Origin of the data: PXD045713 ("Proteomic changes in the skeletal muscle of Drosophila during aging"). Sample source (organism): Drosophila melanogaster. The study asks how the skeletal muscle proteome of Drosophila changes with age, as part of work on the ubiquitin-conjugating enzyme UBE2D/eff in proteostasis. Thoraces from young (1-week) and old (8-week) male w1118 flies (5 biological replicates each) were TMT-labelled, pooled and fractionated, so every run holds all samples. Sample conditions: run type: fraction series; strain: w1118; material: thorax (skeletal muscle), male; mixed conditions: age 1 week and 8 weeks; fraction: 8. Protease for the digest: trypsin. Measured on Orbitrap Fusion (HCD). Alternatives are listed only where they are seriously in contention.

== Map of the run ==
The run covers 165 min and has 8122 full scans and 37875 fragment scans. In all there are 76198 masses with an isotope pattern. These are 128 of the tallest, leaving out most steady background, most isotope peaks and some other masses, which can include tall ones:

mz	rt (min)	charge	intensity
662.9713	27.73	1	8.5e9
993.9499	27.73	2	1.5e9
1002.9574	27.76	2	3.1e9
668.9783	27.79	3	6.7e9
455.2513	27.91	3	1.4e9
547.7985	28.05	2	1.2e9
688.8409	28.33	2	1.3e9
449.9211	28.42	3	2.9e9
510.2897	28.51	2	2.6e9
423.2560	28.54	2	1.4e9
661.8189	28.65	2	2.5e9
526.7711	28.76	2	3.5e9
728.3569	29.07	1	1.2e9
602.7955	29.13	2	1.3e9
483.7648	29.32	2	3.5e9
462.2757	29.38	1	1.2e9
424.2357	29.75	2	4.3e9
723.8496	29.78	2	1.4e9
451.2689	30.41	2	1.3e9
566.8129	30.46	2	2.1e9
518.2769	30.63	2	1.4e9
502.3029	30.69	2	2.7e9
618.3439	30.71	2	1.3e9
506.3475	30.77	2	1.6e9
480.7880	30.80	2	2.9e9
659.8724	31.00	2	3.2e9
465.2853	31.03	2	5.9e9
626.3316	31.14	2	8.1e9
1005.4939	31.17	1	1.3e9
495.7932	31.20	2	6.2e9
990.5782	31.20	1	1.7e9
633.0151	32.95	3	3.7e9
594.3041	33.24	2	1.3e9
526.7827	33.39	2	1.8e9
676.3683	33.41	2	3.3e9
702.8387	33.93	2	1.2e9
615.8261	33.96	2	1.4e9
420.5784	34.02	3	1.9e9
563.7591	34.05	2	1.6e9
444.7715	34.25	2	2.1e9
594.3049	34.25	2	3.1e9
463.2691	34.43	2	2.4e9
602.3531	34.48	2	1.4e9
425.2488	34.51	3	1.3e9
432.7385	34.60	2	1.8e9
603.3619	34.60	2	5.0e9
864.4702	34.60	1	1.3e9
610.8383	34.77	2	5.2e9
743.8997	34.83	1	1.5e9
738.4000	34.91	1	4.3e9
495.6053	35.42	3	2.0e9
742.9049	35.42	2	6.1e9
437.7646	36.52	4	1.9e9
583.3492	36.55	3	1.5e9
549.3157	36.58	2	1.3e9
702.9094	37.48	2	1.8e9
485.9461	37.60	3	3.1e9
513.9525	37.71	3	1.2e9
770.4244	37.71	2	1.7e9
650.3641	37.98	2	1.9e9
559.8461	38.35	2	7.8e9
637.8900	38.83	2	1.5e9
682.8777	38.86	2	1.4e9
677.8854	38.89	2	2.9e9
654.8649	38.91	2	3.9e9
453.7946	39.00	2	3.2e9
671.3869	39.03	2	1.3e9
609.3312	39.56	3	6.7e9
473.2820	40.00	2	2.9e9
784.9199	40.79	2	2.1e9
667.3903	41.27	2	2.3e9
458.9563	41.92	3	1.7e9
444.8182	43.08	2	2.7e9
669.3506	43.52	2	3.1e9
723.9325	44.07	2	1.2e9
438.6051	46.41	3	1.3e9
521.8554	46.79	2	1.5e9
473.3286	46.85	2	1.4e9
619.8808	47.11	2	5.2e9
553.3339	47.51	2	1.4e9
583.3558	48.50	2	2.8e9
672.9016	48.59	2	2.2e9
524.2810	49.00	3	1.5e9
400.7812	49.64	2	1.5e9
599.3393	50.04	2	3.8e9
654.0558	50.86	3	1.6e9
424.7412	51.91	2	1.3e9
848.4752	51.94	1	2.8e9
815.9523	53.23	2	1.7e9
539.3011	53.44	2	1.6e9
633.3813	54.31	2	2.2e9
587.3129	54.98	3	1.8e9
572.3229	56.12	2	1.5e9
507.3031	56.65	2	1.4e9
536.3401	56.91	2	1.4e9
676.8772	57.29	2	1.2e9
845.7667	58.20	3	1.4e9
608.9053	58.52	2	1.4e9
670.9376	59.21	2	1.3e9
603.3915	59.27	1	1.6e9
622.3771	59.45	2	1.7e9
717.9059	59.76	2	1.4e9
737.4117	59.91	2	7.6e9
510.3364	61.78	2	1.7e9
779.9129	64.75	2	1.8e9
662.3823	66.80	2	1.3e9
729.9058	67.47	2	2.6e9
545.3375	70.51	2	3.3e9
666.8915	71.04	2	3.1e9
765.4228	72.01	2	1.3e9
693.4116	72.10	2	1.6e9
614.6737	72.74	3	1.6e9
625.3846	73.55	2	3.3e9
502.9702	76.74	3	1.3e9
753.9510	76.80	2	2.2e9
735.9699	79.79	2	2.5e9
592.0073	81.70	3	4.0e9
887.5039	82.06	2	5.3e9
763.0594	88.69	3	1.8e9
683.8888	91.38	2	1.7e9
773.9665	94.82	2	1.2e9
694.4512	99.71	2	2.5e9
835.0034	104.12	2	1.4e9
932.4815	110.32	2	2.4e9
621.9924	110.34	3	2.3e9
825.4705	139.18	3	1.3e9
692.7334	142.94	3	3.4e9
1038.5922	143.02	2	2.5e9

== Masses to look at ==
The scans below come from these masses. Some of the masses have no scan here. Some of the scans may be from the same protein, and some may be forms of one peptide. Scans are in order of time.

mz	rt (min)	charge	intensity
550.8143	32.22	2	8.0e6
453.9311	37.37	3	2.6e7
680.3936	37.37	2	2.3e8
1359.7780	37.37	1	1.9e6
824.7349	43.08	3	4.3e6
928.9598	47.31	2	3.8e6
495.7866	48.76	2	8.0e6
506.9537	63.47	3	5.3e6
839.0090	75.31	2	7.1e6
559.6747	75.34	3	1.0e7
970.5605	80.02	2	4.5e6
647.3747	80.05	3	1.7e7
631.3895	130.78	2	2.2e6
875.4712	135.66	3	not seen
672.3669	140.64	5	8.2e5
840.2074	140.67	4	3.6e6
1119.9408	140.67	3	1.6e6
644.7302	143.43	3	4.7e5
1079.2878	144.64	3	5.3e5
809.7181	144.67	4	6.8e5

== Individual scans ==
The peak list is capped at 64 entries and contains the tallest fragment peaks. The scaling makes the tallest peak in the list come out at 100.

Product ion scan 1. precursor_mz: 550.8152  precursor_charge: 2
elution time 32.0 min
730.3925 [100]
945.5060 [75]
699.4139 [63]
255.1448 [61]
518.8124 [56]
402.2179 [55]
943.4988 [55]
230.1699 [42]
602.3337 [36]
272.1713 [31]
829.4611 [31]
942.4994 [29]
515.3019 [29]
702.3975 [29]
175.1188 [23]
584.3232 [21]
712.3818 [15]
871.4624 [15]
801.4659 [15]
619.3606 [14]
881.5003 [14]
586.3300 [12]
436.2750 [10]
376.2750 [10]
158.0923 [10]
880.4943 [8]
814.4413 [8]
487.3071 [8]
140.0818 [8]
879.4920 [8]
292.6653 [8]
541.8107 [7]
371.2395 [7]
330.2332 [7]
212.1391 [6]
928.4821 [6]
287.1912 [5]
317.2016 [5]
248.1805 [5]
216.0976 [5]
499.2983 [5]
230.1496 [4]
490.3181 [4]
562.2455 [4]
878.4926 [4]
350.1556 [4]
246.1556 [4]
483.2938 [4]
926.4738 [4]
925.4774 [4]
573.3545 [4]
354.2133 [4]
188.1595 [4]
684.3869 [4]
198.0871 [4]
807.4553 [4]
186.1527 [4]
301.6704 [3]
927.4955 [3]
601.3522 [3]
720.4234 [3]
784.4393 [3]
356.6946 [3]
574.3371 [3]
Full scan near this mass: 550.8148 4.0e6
Interpreted peaks: 158.09 [y1-NH3] | 175.12 [y1] | 198.09 [int. SQ-H2O] | 216.10 [int. SQ] | 230.17 [intact tag] | 255.14 [y2-NH3] | 272.17 [y2] | 287.19 [b1] | 354.21 [y3-NH3] | 371.24 [y3] | 402.22 [b2] | 487.31 [a3] | 499.30 [y4] | 515.30 [b3] | 541.81 [p-H2O++] | 574.34 [a4] | 584.32 [b4-H2O] | 586.33 [y5] | 602.33 [b4] | 699.41 [y6] | 702.40 [a5] | 712.38 [b5-H2O] | 730.39 [b5] | 801.47 [a6] | 814.44 [y7] | 829.46 [b6]
Suggested sequence: [+229.1629]-GDISQVPR, 99%
From: FI23935p1 (CG9257-RA, T1W1L4)

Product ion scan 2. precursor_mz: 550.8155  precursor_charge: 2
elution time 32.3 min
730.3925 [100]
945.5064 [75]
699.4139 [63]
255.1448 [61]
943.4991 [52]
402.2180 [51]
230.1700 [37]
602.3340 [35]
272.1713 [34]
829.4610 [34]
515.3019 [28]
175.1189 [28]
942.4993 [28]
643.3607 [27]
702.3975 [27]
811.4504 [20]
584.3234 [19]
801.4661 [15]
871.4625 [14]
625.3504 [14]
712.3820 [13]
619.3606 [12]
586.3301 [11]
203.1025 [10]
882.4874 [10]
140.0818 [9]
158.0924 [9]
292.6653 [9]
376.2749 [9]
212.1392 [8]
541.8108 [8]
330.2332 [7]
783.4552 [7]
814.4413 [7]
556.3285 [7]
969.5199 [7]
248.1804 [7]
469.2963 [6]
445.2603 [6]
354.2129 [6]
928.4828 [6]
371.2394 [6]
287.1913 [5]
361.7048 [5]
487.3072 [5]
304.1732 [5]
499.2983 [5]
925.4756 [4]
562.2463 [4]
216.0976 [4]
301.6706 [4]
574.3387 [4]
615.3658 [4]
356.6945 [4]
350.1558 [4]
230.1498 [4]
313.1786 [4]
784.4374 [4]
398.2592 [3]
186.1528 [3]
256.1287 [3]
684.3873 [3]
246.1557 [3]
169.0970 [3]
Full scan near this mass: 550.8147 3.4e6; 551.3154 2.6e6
The same precursor as scan 1 and at about the same time. Shared peaks include that scan's b6, y1, y2, y3, y4, y5, y6 and y7.
Interpreted peaks: 158.09 [y1-NH3] | 175.12 [y1] | 216.10 [int. SQ] | 230.17 [intact tag] | 255.14 [y2-NH3] | 272.17 [y2] | 287.19 [b1] | 354.21 [y3-NH3] | 371.24 [y3] | 402.22 [b2] | 487.31 [a3] | 499.30 [y4] | 515.30 [b3] | 541.81 [p-H2O++] | 574.34 [a4] | 584.32 [b4-H2O] | 586.33 [y5] | 602.33 [b4] | 699.41 [y6] | 702.40 [a5] | 712.38 [b5-H2O] | 730.39 [b5] | 801.47 [a6] | 811.45 [b6-H2O] | 814.44 [y7] | 829.46 [b6]
Suggested sequence: [+229.1629]-GDISQVPR, 99%
From: FI23935p1 (CG9257-RA, T1W1L4)

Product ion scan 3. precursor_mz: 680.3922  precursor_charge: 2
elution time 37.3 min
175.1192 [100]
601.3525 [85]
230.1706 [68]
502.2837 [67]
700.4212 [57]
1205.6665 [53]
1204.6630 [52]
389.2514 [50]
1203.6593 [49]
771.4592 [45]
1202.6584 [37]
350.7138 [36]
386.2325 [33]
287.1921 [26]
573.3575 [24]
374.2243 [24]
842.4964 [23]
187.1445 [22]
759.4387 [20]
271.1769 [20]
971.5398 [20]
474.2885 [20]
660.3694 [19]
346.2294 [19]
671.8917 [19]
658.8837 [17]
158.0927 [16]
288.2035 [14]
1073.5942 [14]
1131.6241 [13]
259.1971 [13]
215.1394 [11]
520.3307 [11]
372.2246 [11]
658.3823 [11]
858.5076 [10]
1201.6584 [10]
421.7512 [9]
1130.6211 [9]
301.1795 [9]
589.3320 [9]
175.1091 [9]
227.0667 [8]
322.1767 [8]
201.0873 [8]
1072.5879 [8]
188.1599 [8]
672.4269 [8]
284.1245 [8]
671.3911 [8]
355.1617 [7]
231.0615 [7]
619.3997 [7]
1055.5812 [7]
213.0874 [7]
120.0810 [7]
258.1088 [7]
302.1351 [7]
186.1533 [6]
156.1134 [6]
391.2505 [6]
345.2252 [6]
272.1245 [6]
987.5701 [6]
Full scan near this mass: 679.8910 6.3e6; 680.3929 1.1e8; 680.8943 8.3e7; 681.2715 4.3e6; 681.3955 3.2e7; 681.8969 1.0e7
Interpreted peaks: 158.09 [y1-NH3] | 175.12 [y1] | 187.14 [int. TI-CO] | 201.09 [int. AE] | 215.14 [int. TI] | 230.17 [intact tag] | 259.20 [a1] | 271.18 [y2-NH3] | 272.12 [int. AAE] | 284.12 [int. AET-H2O] | 287.19 [b1] | 288.20 [y2] | 302.14 [int. AET] | 322.18 [y6-NH3++] | 346.23 [a2] | 372.22 [y3-NH3] | 374.22 [b2] | 389.25 [y3] | 474.29 [a3] | 502.28 [b3] | 573.36 [a4] | 589.33 [y5] | 601.35 [b4] | 660.37 [y6] | 671.39 [p-H2O++] | 672.43 [a5] | 700.42 [b5] | 759.44 [y7] | 771.46 [b6] | 842.50 [b7] | 858.51 [y8] | 971.54 [b8] | 1055.58 [y10-H2O] | 1072.59 [b9] | 1073.59 [y10]
Suggested sequence: [+229.1629]-GSQVVAAETIR, 99%
From: LD15586p (l(2)k09913, Q7K274)

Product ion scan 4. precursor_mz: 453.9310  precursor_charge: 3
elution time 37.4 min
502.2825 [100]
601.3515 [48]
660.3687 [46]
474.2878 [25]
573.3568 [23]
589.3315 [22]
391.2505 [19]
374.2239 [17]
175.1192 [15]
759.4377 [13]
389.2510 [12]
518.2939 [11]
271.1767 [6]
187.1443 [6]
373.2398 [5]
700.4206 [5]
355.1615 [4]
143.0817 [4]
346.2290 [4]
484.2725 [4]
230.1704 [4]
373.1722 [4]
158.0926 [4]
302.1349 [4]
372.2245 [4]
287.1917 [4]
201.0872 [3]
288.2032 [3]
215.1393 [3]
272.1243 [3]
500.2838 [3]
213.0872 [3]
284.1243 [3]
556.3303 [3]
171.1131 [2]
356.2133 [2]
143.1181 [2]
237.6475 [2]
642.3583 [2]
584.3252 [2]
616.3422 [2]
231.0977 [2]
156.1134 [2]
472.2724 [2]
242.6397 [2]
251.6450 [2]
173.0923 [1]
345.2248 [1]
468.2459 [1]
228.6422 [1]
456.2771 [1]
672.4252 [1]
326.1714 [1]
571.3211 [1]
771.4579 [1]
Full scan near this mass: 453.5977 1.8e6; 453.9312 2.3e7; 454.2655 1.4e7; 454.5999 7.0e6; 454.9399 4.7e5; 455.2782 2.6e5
Same neutral mass as scan 3, in a different charge state and at about the same time. Recurring here: scan 3's b5, b6, y1, y2, y3, y5, y6 and y7.
Interpreted peaks: 143.08 [int. AA] | 143.12 [int. VA-CO] | 158.09 [y1-NH3] | 171.11 [int. VA] | 173.09 [int. AE-CO] | 175.12 [y1] | 187.14 [int. TI-CO] | 201.09 [int. AE] | 213.09 [int. ET-H2O] | 215.14 [int. TI] | 230.17 [intact tag] | 231.10 [int. ET] | 271.18 [y2-NH3] | 272.12 [int. AAE] | 284.12 [int. AET-H2O] | 287.19 [b1] | 288.20 [y2] | 302.13 [int. AET] | 346.23 [a2] | 356.21 [b2-H2O] | 372.22 [y3-NH3] | 373.17 [int. AAET] | 374.22 [b2] | 389.25 [y3] | 474.29 [a3] | 484.27 [b3-H2O] | 500.28 [y4-H2O] | 502.28 [b3] | 518.29 [y4] | 571.32 [y5-H2O] | 573.36 [a4] | 584.33 [b4-NH3] | 589.33 [y5] | 601.35 [b4] | 642.36 [y6-H2O] | 660.37 [y6] | 672.43 [a5] | 700.42 [b5] | 759.44 [y7] | 771.46 [b6]
Suggested sequence: [+229.1629]-GSQVVAAETIR, 99%
From: LD15586p (l(2)k09913, Q7K274)

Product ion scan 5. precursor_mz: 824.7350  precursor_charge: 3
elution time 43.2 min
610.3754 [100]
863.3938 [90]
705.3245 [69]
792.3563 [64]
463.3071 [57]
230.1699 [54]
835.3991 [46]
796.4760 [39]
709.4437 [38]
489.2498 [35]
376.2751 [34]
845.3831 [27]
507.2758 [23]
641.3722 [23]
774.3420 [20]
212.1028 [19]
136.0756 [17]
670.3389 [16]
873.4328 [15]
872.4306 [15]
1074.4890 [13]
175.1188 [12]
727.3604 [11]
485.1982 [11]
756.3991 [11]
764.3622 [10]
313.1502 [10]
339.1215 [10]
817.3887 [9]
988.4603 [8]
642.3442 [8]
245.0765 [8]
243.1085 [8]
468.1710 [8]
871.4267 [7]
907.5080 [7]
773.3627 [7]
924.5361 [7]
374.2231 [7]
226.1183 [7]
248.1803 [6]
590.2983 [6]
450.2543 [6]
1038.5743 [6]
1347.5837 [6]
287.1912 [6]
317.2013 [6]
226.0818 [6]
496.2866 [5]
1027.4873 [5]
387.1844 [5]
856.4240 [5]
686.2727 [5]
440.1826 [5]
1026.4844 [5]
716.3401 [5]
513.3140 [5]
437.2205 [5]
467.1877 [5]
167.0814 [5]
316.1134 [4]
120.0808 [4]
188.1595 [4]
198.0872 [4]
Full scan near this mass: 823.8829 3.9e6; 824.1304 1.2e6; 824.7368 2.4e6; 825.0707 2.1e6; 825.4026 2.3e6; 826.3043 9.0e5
Interpreted peaks: 120.08 [imm. F] | 212.10 [int. PN] | 230.17 [intact tag] | 243.11 [int. NQ] | 313.15 [int. PNT] | 317.20 [b1] | 374.22 [b2] | 376.28 [y1] | 463.31 [y2] | 485.20 [int. PNTGD] | 489.25 [b3] | 590.30 [b4] | 610.38 [y3] | 705.32 [b5] | 709.44 [y4] | 764.36 [a6] | 774.34 [b6-H2O] | 792.36 [b6] | 796.48 [y5] | 835.40 [a7] | 845.38 [b7-H2O] | 863.39 [b7] | 907.51 [y6-NH3] | 924.54 [y6] | 1038.57 [y7] | 1074.49 [b9] | 1347.58 [b12]
Suggested sequence: [+229.1629]-SGDTDSAPNTGDSNQSVFSK[+229.1629], 99%
From: Oxidation resistance protein 1 (mtd, A0A0B4K620)

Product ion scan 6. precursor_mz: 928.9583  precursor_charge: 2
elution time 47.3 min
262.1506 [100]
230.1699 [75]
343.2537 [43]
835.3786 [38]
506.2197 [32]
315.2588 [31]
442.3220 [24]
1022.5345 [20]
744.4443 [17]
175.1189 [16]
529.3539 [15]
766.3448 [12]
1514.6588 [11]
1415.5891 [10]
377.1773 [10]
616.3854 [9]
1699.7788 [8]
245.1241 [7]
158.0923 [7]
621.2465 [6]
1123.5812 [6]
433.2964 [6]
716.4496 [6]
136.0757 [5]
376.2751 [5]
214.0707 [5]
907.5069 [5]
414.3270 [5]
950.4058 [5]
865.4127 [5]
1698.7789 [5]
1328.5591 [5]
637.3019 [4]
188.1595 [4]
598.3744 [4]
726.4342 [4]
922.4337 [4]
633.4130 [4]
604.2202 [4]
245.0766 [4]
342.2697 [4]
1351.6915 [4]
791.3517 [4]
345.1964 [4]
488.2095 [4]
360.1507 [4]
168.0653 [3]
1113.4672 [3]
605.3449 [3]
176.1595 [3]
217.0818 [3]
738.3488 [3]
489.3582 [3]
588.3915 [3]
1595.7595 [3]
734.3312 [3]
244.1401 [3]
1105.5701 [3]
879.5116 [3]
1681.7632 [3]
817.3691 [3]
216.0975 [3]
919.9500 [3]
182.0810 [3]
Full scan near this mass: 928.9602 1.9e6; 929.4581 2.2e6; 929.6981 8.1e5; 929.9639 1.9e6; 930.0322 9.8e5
Interpreted peaks: 136.08 [imm. Y] | 158.09 [y1-NH3] | 175.12 [y1] | 216.10 [int. SQ] | 217.08 [int. DT] | 230.17 [intact tag] | 244.14 [y2-H2O] | 245.08 [int. DE] | 245.12 [y2-NH3] | 262.15 [y2] | 315.26 [a1] | 343.25 [b1] | 360.15 [y3-NH3] | 377.18 [y3] | 414.33 [a2] | 442.32 [b2] | 488.21 [y4-H2O] | 506.22 [y4] | 529.35 [b3] | 588.39 [a4] | 598.37 [b4-H2O] | 604.22 [y5-NH3] | 616.39 [b4] | 621.25 [y5] | 716.45 [a5] | 726.43 [b5-H2O] | 734.33 [y6] | 744.44 [b5] | 817.37 [y7-H2O] | 835.38 [y7] | 879.51 [a6] | 907.51 [b6] | 919.95 [p-H2O++] | 950.41 [y8] | 1022.53 [b7] | 1105.57 [b8-H2O] | 1113.47 [y9] | 1123.58 [b8] | 1328.56 [y11] | 1351.69 [b10] | 1415.59 [y12] | 1514.66 [y13] | 1595.76 [b12]
Suggested sequence: [+229.1629]-IVSSQYDTIDEDSR, 99%
From: GEO05133p1 (Dmel\CG11523, Q9VNV2)

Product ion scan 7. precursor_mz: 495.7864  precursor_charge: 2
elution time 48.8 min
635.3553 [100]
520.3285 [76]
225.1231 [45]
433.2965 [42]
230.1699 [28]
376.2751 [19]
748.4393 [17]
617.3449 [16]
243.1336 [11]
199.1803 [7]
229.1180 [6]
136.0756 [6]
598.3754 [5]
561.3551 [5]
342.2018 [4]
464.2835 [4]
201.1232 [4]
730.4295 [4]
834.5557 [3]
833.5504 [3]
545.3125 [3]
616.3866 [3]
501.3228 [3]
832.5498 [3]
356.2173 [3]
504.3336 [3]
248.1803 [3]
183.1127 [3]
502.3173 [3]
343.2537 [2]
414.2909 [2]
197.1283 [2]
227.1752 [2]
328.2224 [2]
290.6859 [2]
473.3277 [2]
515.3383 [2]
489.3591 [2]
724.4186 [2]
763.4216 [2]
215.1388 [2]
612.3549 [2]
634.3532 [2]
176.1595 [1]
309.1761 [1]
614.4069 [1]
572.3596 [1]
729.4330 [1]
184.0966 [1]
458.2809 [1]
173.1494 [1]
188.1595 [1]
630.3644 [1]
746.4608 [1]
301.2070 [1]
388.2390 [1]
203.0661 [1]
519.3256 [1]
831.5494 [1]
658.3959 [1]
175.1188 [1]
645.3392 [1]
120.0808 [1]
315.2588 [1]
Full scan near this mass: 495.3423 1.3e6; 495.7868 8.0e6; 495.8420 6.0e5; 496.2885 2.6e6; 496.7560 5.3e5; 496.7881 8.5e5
Interpreted peaks: 199.18 [int. II-CO] | 201.12 [int. ID-CO] | 203.07 [int. DS] | 215.14 [a2] | 225.12 [b2-H2O] | 227.18 [int. II] | 229.12 [int. ID] | 230.17 [intact tag] | 243.13 [b2] | 309.18 [y4-H2O++] | 328.22 [a3] | 342.20 [int. IID] | 356.22 [b3] | 376.28 [y1] | 433.30 [y2] | 502.32 [y3-H2O] | 520.33 [y3] | 617.34 [y4-H2O] | 635.36 [y4] | 730.43 [y5-H2O] | 748.44 [y5]
Suggested sequence: [+42.0106]-SIIDSGK[+229.1629], 98%
From: Oxidation resistance protein 1 (mtd, A0A0B4K620)

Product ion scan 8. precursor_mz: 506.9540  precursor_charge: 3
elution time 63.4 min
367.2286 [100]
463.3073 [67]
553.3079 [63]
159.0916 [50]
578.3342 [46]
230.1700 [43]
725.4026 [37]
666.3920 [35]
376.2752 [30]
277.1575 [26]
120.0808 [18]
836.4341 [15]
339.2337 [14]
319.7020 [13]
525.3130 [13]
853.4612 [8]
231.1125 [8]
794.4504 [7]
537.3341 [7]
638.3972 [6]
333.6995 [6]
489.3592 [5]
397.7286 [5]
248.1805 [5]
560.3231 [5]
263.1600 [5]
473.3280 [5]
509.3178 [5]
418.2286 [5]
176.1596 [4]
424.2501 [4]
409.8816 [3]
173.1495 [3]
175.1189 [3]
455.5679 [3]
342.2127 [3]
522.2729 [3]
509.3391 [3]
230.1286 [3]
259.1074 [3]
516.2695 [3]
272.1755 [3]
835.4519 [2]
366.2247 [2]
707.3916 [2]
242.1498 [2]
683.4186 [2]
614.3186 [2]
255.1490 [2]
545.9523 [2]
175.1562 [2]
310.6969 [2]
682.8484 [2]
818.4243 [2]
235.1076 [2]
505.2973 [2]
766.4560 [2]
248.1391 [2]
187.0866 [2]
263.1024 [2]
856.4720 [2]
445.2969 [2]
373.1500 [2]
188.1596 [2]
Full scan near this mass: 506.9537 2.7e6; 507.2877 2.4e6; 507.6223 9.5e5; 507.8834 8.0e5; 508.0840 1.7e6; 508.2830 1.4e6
Interpreted peaks: 120.08 [imm. F] | 159.09 [imm. W] | 230.17 [intact tag] | 235.11 [int. FD-CO] | 242.15 [int. LQ] | 263.10 [int. FD] | 277.16 [b2++] | 333.70 [b3++] | 339.23 [a1] | 367.23 [b1] | 376.28 [y1] | 397.73 [b4++] | 418.23 [y5-H2O++] | 445.30 [y2-H2O] | 463.31 [y2] | 525.31 [a2] | 553.31 [b2] | 560.32 [y3-H2O] | 578.33 [y3] | 638.40 [a3] | 666.39 [b3] | 707.39 [y4-H2O] | 725.40 [y4] | 766.46 [a4] | 794.45 [b4] | 835.45 [y5-H2O] | 836.43 [y5-NH3] | 853.46 [y5]
Suggested sequence: [+229.1629]-HWLQFDSK[+229.1629], 99%
From: Dystroglycan 1 (Dg, A0A0C4DHF6)

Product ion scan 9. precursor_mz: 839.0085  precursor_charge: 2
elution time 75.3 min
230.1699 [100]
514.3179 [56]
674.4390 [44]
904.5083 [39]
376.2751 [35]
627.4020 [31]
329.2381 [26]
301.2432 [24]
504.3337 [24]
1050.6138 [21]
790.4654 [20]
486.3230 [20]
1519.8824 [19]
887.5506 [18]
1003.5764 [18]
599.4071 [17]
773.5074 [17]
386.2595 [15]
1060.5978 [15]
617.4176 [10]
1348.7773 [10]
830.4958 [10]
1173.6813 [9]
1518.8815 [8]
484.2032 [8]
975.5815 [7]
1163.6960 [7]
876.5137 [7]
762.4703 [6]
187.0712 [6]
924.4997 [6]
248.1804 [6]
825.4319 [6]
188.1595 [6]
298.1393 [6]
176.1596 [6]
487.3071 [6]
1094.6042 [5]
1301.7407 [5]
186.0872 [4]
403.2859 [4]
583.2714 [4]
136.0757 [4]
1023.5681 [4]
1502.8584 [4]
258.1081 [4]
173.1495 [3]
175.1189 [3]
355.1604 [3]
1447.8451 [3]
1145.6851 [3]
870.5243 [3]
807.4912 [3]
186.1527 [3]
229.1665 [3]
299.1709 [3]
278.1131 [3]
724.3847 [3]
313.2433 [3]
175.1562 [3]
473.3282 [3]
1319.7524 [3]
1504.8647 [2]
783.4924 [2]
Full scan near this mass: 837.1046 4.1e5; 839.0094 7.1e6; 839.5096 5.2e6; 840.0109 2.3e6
Interpreted peaks: 136.08 [imm. Y] | 186.09 [int. GQ] | 230.17 [intact tag] | 278.11 [int. YN] | 299.17 [int. GQI] | 301.24 [a1] | 329.24 [b1] | 376.28 [y1] | 386.26 [b2] | 486.32 [a3] | 487.31 [y2-NH3] | 504.33 [y2] | 514.32 [b3] | 599.41 [y3-H2O] | 617.42 [y3] | 627.40 [b4] | 674.44 [y4] | 762.47 [a5] | 773.51 [y5] | 790.47 [b5] | 830.50 [p-NH3++] | 870.52 [y6-NH3] | 876.51 [a6] | 887.55 [y6] | 904.51 [b6] | 975.58 [a7] | 1003.58 [b7] | 1050.61 [y7] | 1060.60 [b8] | 1145.69 [a9] | 1163.70 [y8] | 1173.68 [b9] | 1301.74 [b10] | 1348.78 [y10]
Suggested sequence: [+229.1629]-VGQIYNVGLQK[+229.1629], 99%
From: Alpha N-terminal protein methyltransferase 1 (Ntmt, Q6NN40)

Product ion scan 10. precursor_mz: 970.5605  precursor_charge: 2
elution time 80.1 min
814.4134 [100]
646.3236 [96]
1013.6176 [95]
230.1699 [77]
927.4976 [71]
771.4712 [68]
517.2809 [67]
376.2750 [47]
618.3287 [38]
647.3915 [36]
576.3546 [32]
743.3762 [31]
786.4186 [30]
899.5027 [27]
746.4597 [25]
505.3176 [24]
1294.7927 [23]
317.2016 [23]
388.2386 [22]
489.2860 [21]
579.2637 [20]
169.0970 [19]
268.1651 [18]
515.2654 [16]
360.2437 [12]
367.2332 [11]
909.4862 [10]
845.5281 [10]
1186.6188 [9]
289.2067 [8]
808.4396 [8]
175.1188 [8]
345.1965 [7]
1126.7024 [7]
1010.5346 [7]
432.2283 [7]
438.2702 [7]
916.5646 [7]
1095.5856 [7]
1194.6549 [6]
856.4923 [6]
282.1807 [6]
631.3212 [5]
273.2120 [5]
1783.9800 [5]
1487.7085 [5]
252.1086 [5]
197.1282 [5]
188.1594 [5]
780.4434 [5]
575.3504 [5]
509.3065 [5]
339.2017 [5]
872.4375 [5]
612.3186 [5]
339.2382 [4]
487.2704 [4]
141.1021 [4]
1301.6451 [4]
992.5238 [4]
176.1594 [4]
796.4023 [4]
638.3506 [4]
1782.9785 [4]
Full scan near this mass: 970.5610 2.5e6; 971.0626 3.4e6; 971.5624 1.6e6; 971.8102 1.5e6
Interpreted peaks: 141.10 [int. PA-CO] | 169.10 [int. PA] | 230.17 [intact tag] | 268.17 [int. PAV] | 282.18 [int. PAI] | 289.21 [a1] | 317.20 [b1] | 360.24 [a2] | 367.23 [int. PAVV] | 376.28 [y1] | 388.24 [b2] | 438.27 [int. PAVVA] | 489.29 [a3] | 505.32 [y2] | 509.31 [int. PAVVAA] | 517.28 [b3] | 576.35 [y3] | 618.33 [a4] | 646.32 [b4] | 647.39 [y4] | 743.38 [b5] | 746.46 [y5] | 786.42 [a6] | 796.40 [b6-H2O] | 814.41 [b6] | 845.53 [y6] | 899.50 [a7] | 909.49 [b7-H2O] | 916.56 [y7] | 927.50 [b7] | 1013.62 [y8] | 1095.59 [b9] | 1126.70 [y9] | 1194.65 [b10] | 1294.79 [y11]
Suggested sequence: [+229.1629]-SAEEPAIPAVVAAEK[+229.1629], 99%
From: Protein bangles and beads (bnb, P29746)
Further peaks fit a co-eluting peptide: [+229.1629]-DSM[+15.9949]PPVTTHNVADDWNDPVLSSIR/3 at m/z 971.14, with 175.12 [y1] | 432.23 [b2] | 575.35 [y5] | 579.26 [b3] | 771.47 [y7] | 872.44 [b6] | 1186.62 [y10] | 1301.65 [y11] | 1487.71 [y13]

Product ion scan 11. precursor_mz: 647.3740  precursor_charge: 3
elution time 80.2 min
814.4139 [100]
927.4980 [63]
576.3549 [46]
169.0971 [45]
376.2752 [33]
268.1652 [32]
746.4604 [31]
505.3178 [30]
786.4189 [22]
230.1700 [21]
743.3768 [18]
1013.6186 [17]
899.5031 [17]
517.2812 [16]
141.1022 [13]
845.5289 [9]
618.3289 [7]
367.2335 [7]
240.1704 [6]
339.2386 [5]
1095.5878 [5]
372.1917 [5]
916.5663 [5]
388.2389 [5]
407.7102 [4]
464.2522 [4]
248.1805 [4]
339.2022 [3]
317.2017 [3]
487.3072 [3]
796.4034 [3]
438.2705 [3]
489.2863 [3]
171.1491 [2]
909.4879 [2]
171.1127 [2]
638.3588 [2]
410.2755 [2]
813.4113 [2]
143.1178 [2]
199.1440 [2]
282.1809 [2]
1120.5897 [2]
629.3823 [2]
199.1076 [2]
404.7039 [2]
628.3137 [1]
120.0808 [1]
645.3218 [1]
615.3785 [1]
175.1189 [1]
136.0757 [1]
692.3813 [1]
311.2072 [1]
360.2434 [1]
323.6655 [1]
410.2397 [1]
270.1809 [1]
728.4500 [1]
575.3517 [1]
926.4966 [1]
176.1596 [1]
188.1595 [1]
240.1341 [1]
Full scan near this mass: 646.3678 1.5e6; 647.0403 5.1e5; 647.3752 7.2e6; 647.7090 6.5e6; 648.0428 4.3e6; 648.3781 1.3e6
The same neutral mass as scan 10, in a different charge state and at about the same time. The peaks in common include that scan's b9, y1, y2, y3, y5, y6, y7 and y8.
Interpreted peaks: 141.10 [int. PA-CO] | 143.12 [int. AV-CO] | 169.10 [int. PA] | 171.11 [int. AV] | 171.15 [int. VV-CO] | 199.14 [int. VV] | 230.17 [intact tag] | 268.17 [int. PAV] | 270.18 [int. AVV] | 282.18 [int. PAI] | 317.20 [b1] | 360.24 [a2] | 367.23 [int. PAVV] | 376.28 [y1] | 388.24 [b2] | 438.27 [int. PAVVA] | 487.31 [y2-H2O] | 489.29 [a3] | 505.32 [y2] | 517.28 [b3] | 576.35 [y3] | 628.31 [b4-H2O] | 629.38 [y4-H2O] | 728.45 [y5-H2O] | 743.38 [b5] | 746.46 [y5] | 786.42 [a6] | 796.40 [b6-H2O] | 814.41 [b6] | 845.53 [y6] | 899.50 [a7] | 909.49 [b7-H2O] | 916.57 [y7] | 927.50 [b7] | 1013.62 [y8] | 1095.59 [b9]
Suggested sequence: [+229.1629]-SAEEPAIPAVVAAEK[+229.1629], 99%
From: Protein bangles and beads (bnb, P29746)

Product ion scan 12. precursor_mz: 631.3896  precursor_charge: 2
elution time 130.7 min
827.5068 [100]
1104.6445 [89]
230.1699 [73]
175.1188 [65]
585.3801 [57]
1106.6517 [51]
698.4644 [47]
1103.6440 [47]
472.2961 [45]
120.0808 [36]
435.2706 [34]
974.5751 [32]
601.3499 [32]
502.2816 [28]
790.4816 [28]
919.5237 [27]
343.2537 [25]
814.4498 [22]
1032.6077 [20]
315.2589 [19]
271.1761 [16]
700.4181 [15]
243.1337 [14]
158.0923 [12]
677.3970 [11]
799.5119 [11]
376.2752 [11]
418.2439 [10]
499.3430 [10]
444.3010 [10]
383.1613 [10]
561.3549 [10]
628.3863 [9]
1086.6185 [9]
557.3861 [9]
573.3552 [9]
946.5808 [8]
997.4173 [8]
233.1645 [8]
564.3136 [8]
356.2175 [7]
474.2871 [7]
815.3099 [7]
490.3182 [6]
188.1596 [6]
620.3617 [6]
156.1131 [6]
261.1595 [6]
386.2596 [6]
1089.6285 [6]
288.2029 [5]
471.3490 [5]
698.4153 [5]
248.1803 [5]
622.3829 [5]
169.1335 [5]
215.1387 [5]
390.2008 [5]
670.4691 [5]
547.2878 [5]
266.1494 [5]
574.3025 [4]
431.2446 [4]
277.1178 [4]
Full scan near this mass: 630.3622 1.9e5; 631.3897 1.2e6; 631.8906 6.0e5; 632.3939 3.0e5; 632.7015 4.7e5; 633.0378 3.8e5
Interpreted peaks: 120.08 [imm. F] | 158.09 [y1-NH3] | 175.12 [y1] | 215.14 [int. EL-CO] | 230.17 [intact tag] | 233.16 [int. FL-CO] | 243.13 [int. EL] | 261.16 [int. FL] | 271.18 [y2-NH3] | 277.12 [int. EF] | 288.20 [y2] | 315.26 [a1] | 343.25 [b1] | 356.22 [int. ELI] | 390.20 [int. IEF] | 418.24 [y3-NH3] | 435.27 [y3] | 444.30 [a2] | 472.30 [b2] | 547.29 [y4-NH3] | 557.39 [a3] | 564.31 [y4] | 585.38 [b3] | 622.38 [p-H2O++] | 670.47 [a4] | 677.40 [y5] | 698.46 [b4] | 790.48 [y6] | 799.51 [a5] | 827.51 [b5] | 919.52 [y7] | 946.58 [a6] | 974.58 [b6]
Suggested sequence: [+229.1629]-LELIEFLR, 99%
From: Large subunit GTPase 1 homolog (Ns3, Q9W590)

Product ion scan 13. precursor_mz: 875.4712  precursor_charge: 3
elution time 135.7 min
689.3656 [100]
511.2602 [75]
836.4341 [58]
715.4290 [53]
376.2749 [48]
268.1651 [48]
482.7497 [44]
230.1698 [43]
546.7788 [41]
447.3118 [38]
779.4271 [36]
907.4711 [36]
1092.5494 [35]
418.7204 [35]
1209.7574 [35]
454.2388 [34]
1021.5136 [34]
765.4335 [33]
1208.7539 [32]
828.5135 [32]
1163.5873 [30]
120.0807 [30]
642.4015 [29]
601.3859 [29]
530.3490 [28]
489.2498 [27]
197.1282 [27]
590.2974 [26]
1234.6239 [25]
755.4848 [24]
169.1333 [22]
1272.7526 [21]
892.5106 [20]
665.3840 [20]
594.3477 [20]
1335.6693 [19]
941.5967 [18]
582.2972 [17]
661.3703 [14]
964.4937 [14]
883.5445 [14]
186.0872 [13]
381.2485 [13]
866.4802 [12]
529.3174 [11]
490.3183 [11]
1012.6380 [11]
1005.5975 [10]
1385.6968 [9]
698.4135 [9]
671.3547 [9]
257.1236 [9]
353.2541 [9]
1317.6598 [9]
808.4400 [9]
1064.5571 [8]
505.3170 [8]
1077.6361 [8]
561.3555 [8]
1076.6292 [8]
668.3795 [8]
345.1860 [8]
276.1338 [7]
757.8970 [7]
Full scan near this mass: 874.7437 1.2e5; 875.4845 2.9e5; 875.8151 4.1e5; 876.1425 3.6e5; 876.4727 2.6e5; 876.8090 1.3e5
Interpreted peaks: 230.17 [intact tag] | 376.27 [y1] | 505.32 [y2] | 529.32 [b3] | 642.40 [b4] | 668.38 [y3] | 755.48 [b5] | 765.43 [y4] | 866.48 [y5] | 883.54 [b6] | 1385.70 [b10]
Suggested sequence: [+229.1629]-DLALLQEDEEILM[+15.9949]TPYEK[+229.1629], 90%
From: Large subunit GTPase 1 homolog (Ns3, Q9W590)

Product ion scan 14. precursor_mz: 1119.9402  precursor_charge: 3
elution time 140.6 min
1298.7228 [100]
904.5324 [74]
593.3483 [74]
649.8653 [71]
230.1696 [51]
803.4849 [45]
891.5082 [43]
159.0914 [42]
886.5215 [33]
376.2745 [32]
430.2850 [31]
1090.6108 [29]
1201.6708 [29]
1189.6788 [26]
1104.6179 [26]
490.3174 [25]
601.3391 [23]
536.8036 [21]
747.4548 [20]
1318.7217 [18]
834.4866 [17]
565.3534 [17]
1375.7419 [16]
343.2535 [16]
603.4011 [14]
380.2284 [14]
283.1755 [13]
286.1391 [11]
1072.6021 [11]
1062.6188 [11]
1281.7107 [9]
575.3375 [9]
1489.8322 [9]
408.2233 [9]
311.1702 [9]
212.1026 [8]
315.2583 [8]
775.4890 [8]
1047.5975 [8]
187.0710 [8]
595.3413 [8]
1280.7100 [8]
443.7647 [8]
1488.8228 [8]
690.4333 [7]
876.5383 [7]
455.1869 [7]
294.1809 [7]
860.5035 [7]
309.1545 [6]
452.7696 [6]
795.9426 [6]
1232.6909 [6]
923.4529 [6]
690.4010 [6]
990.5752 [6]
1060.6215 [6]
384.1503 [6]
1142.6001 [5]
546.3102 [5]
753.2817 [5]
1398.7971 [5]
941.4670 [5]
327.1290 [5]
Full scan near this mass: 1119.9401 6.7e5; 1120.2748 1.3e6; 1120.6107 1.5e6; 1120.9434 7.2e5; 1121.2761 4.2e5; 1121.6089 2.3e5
Interpreted peaks: 159.09 [imm. W] | 187.07 [int. EG] | 212.10 [int. PGG] | 230.17 [intact tag] | 286.14 [int. VEG] | 294.18 [int. VPP] | 309.15 [int. PPGG] | 311.17 [int. PGGV] | 315.26 [a1] | 343.25 [b1] | 376.27 [y1] | 408.22 [int. PPGGV] | 430.29 [b2] | 490.32 [y2] | 565.35 [a3] | 575.34 [b3-H2O] | 593.35 [b3] | 601.34 [y11++] | 603.40 [y3] | 649.87 [y12++] | 690.40 [b4] | 690.43 [y4] | 747.45 [y5] | 775.49 [a5] | 803.48 [b5] | 834.49 [y6] | 876.54 [a6] | 886.52 [b6-H2O] | 891.51 [y7] | 904.53 [b6] | 990.58 [y8] | 1047.60 [y9] | 1062.62 [a7] | 1072.60 [b7-H2O] | 1090.61 [b7] | 1104.62 [y10] | 1189.68 [b8] | 1201.67 [y11] | 1280.71 [y12-H2O] | 1281.71 [y12-H2O isotope] | 1298.72 [y12] | 1318.72 [b9] | 1375.74 [b10] | 1488.82 [b11] | 1489.83 [b11 isotope]
Suggested sequence: [+229.1629]-LSYPLTWVEGLTGEGGAVPPGGVGSGSLNK[+229.1629], 99%
From: Oxidation resistance protein 1 (mtd, A0A0B4K620)

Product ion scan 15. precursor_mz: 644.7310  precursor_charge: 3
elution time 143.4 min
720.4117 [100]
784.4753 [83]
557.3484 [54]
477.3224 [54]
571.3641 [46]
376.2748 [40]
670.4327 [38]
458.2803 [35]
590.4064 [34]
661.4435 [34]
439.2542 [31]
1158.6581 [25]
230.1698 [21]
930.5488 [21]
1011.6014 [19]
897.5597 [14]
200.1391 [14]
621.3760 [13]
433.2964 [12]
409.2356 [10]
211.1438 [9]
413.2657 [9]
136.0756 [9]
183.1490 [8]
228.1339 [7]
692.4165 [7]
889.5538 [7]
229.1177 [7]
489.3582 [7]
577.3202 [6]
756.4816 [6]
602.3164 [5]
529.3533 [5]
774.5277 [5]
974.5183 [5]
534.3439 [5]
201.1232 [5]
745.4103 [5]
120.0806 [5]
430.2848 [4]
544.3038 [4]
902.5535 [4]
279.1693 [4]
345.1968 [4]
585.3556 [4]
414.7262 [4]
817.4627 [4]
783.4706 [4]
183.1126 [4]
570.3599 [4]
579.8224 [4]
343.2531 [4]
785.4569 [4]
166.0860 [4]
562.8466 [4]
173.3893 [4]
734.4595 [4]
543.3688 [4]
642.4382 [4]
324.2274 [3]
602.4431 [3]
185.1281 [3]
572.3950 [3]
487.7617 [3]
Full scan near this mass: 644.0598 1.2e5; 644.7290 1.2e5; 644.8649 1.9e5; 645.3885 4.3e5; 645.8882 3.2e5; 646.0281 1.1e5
Interpreted peaks: 136.08 [imm. Y] | 183.15 [int. PL-CO] | 185.13 [int. IA] | 201.12 [int. LD-CO] | 211.14 [int. PL] | 229.12 [int. LD] | 230.17 [intact tag] | 324.23 [int. PLL] | 345.20 [b1] | 376.27 [y1] | 430.28 [a2] | 439.25 [int. PLLD] | 458.28 [b2] | 477.32 [y2] | 529.35 [a3] | 557.35 [b3] | 572.40 [y3-H2O] | 590.41 [y3] | 661.44 [y4] | 692.42 [a4] | 720.41 [b4] | 774.53 [y5] | 817.46 [b5] | 889.55 [y6] | 902.55 [a6] | 930.55 [b6] | 1158.66 [b8]
Suggested sequence: [+229.1629]-DLVYPLLDIALTK[+229.1629], 99%
From: Nucleolar pre-ribosomal-associated protein 1 (Dmel\CG12499, Q9VD07)

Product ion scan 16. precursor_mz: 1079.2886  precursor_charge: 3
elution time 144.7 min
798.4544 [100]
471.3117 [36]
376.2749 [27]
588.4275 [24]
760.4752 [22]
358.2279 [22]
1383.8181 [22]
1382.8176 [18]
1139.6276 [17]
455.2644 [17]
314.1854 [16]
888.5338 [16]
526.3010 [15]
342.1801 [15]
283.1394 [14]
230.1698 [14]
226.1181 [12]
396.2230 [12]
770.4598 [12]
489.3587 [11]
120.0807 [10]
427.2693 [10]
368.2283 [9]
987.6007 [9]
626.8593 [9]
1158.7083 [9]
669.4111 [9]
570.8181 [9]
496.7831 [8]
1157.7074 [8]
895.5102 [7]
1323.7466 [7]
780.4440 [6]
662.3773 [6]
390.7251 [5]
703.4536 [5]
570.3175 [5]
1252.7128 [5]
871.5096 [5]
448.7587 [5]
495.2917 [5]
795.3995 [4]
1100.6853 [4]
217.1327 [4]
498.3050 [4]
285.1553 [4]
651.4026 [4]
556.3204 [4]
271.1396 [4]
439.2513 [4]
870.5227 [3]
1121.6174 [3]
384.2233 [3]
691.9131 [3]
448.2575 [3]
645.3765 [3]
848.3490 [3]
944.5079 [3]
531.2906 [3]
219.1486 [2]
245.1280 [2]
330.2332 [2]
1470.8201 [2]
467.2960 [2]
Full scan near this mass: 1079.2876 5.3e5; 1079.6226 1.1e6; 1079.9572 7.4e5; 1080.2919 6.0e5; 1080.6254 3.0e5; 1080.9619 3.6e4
Interpreted peaks: 120.08 [imm. F] | 217.13 [int. PF-CO] | 226.12 [int. PQ] | 230.17 [intact tag] | 245.13 [int. PF] | 271.14 [int. VGN] | 283.14 [int. PQG] | 285.16 [int. GNL] | 330.23 [a1] | 342.18 [int. PPF] | 358.23 [b1] | 376.27 [y1] | 384.22 [int. VGNL] | 396.22 [int. LPQG] | 455.26 [int. PPFI] | 471.31 [b2] | 489.36 [y2] | 495.29 [int. PQGLV] | 526.30 [int. PPFIA] | 588.43 [y3] | 651.40 [b4-H2O] | 669.41 [b4] | 691.91 [y11++] | 703.45 [y4] | 760.48 [y5] | 770.46 [a5] | 780.44 [b5-H2O] | 798.45 [b5] | 870.52 [y6-H2O] | 871.51 [y6-NH3] | 888.53 [y6] | 895.51 [b6] | 987.60 [y7] | 1100.69 [y8] | 1121.62 [b8-H2O] | 1139.63 [b8] | 1157.71 [y9] | 1158.71 [y9 isotope] | 1252.71 [b9] | 1323.75 [b10] | 1382.82 [y11] | 1383.82 [y11 isotope] | 1470.82 [b11]
Suggested sequence: [+229.1629]-QLPTEPPFIAFVGNLPQGLVQGDVIK[+229.1629], 99%
From: Eukaryotic translation initiation factor 4H (eIF4H1, X2JC79)

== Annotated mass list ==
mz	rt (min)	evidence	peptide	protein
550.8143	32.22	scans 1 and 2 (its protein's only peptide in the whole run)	[+229.1629]-GDISQVPR	FI23935p1 (T1W1L4) (rests on one peptide)
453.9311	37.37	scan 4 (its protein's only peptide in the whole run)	[+229.1629]-GSQVVAAETIR	LD15586p (Q7K274) (rests on one peptide)
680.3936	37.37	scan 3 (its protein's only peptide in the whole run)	[+229.1629]-GSQVVAAETIR	LD15586p (Q7K274) (rests on one peptide)
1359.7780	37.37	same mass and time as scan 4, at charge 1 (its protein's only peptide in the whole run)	[+229.1629]-GSQVVAAETIR	LD15586p (Q7K274) (rests on one peptide)
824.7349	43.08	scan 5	[+229.1629]-SGDTDSAPNTGDSNQSVFSK[+229.1629]	mtd
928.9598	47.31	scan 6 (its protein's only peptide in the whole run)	[+229.1629]-IVSSQYDTIDEDSR	GEO05133p1 (Q9VNV2) (rests on one peptide)
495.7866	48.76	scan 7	[+42.0106]-SIIDSGK[+229.1629]	mtd
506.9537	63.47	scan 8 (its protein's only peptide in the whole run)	[+229.1629]-HWLQFDSK[+229.1629]	Dystroglycan 1 (A0A0C4DHF6) (rests on one peptide)
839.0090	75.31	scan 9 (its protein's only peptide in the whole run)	[+229.1629]-VGQIYNVGLQK[+229.1629]	Ntmt (rests on one peptide)
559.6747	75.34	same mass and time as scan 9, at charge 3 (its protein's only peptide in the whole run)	[+229.1629]-VGQIYNVGLQK[+229.1629]	Ntmt (rests on one peptide)
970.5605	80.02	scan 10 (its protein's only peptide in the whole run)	[+229.1629]-SAEEPAIPAVVAAEK[+229.1629]	bnb (rests on one peptide)
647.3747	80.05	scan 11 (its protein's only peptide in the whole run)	[+229.1629]-SAEEPAIPAVVAAEK[+229.1629]	bnb (rests on one peptide)
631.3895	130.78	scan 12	[+229.1629]-LELIEFLR	Ns3
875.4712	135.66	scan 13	[+229.1629]-DLALLQEDEEILM[+15.9949]TPYEK[+229.1629]	Ns3
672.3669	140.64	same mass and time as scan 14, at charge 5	[+229.1629]-LSYPLTWVEGLTGEGGAVPPGGVGSGSLNK[+229.1629]	mtd
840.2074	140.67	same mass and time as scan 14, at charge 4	[+229.1629]-LSYPLTWVEGLTGEGGAVPPGGVGSGSLNK[+229.1629]	mtd
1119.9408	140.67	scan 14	[+229.1629]-LSYPLTWVEGLTGEGGAVPPGGVGSGSLNK[+229.1629]	mtd
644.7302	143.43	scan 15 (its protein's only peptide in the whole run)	[+229.1629]-DLVYPLLDIALTK[+229.1629]	Nucleolar pre-ribosomal-associated protein 1 (Q9VD07) (rests on one peptide)
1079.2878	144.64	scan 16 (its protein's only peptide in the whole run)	[+229.1629]-QLPTEPPFIAFVGNLPQGLVQGDVIK[+229.1629]	eIF4H1 (rests on one peptide)
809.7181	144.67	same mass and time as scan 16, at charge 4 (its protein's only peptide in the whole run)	[+229.1629]-QLPTEPPFIAFVGNLPQGLVQGDVIK[+229.1629]	eIF4H1 (rests on one peptide)

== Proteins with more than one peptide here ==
- Scans 5, 7 and 14: 3 peptides of Oxidation resistance protein 1 (mtd, A0A0B4K620). These scans cover residues 2-8 and 850-899 of its 1344 residues.
- Scans 12 and 13: 2 peptides of Large subunit GTPase 1 homolog (Ns3, Q9W590). These scans cover residues 143-160 and 318-325 of its 606 residues.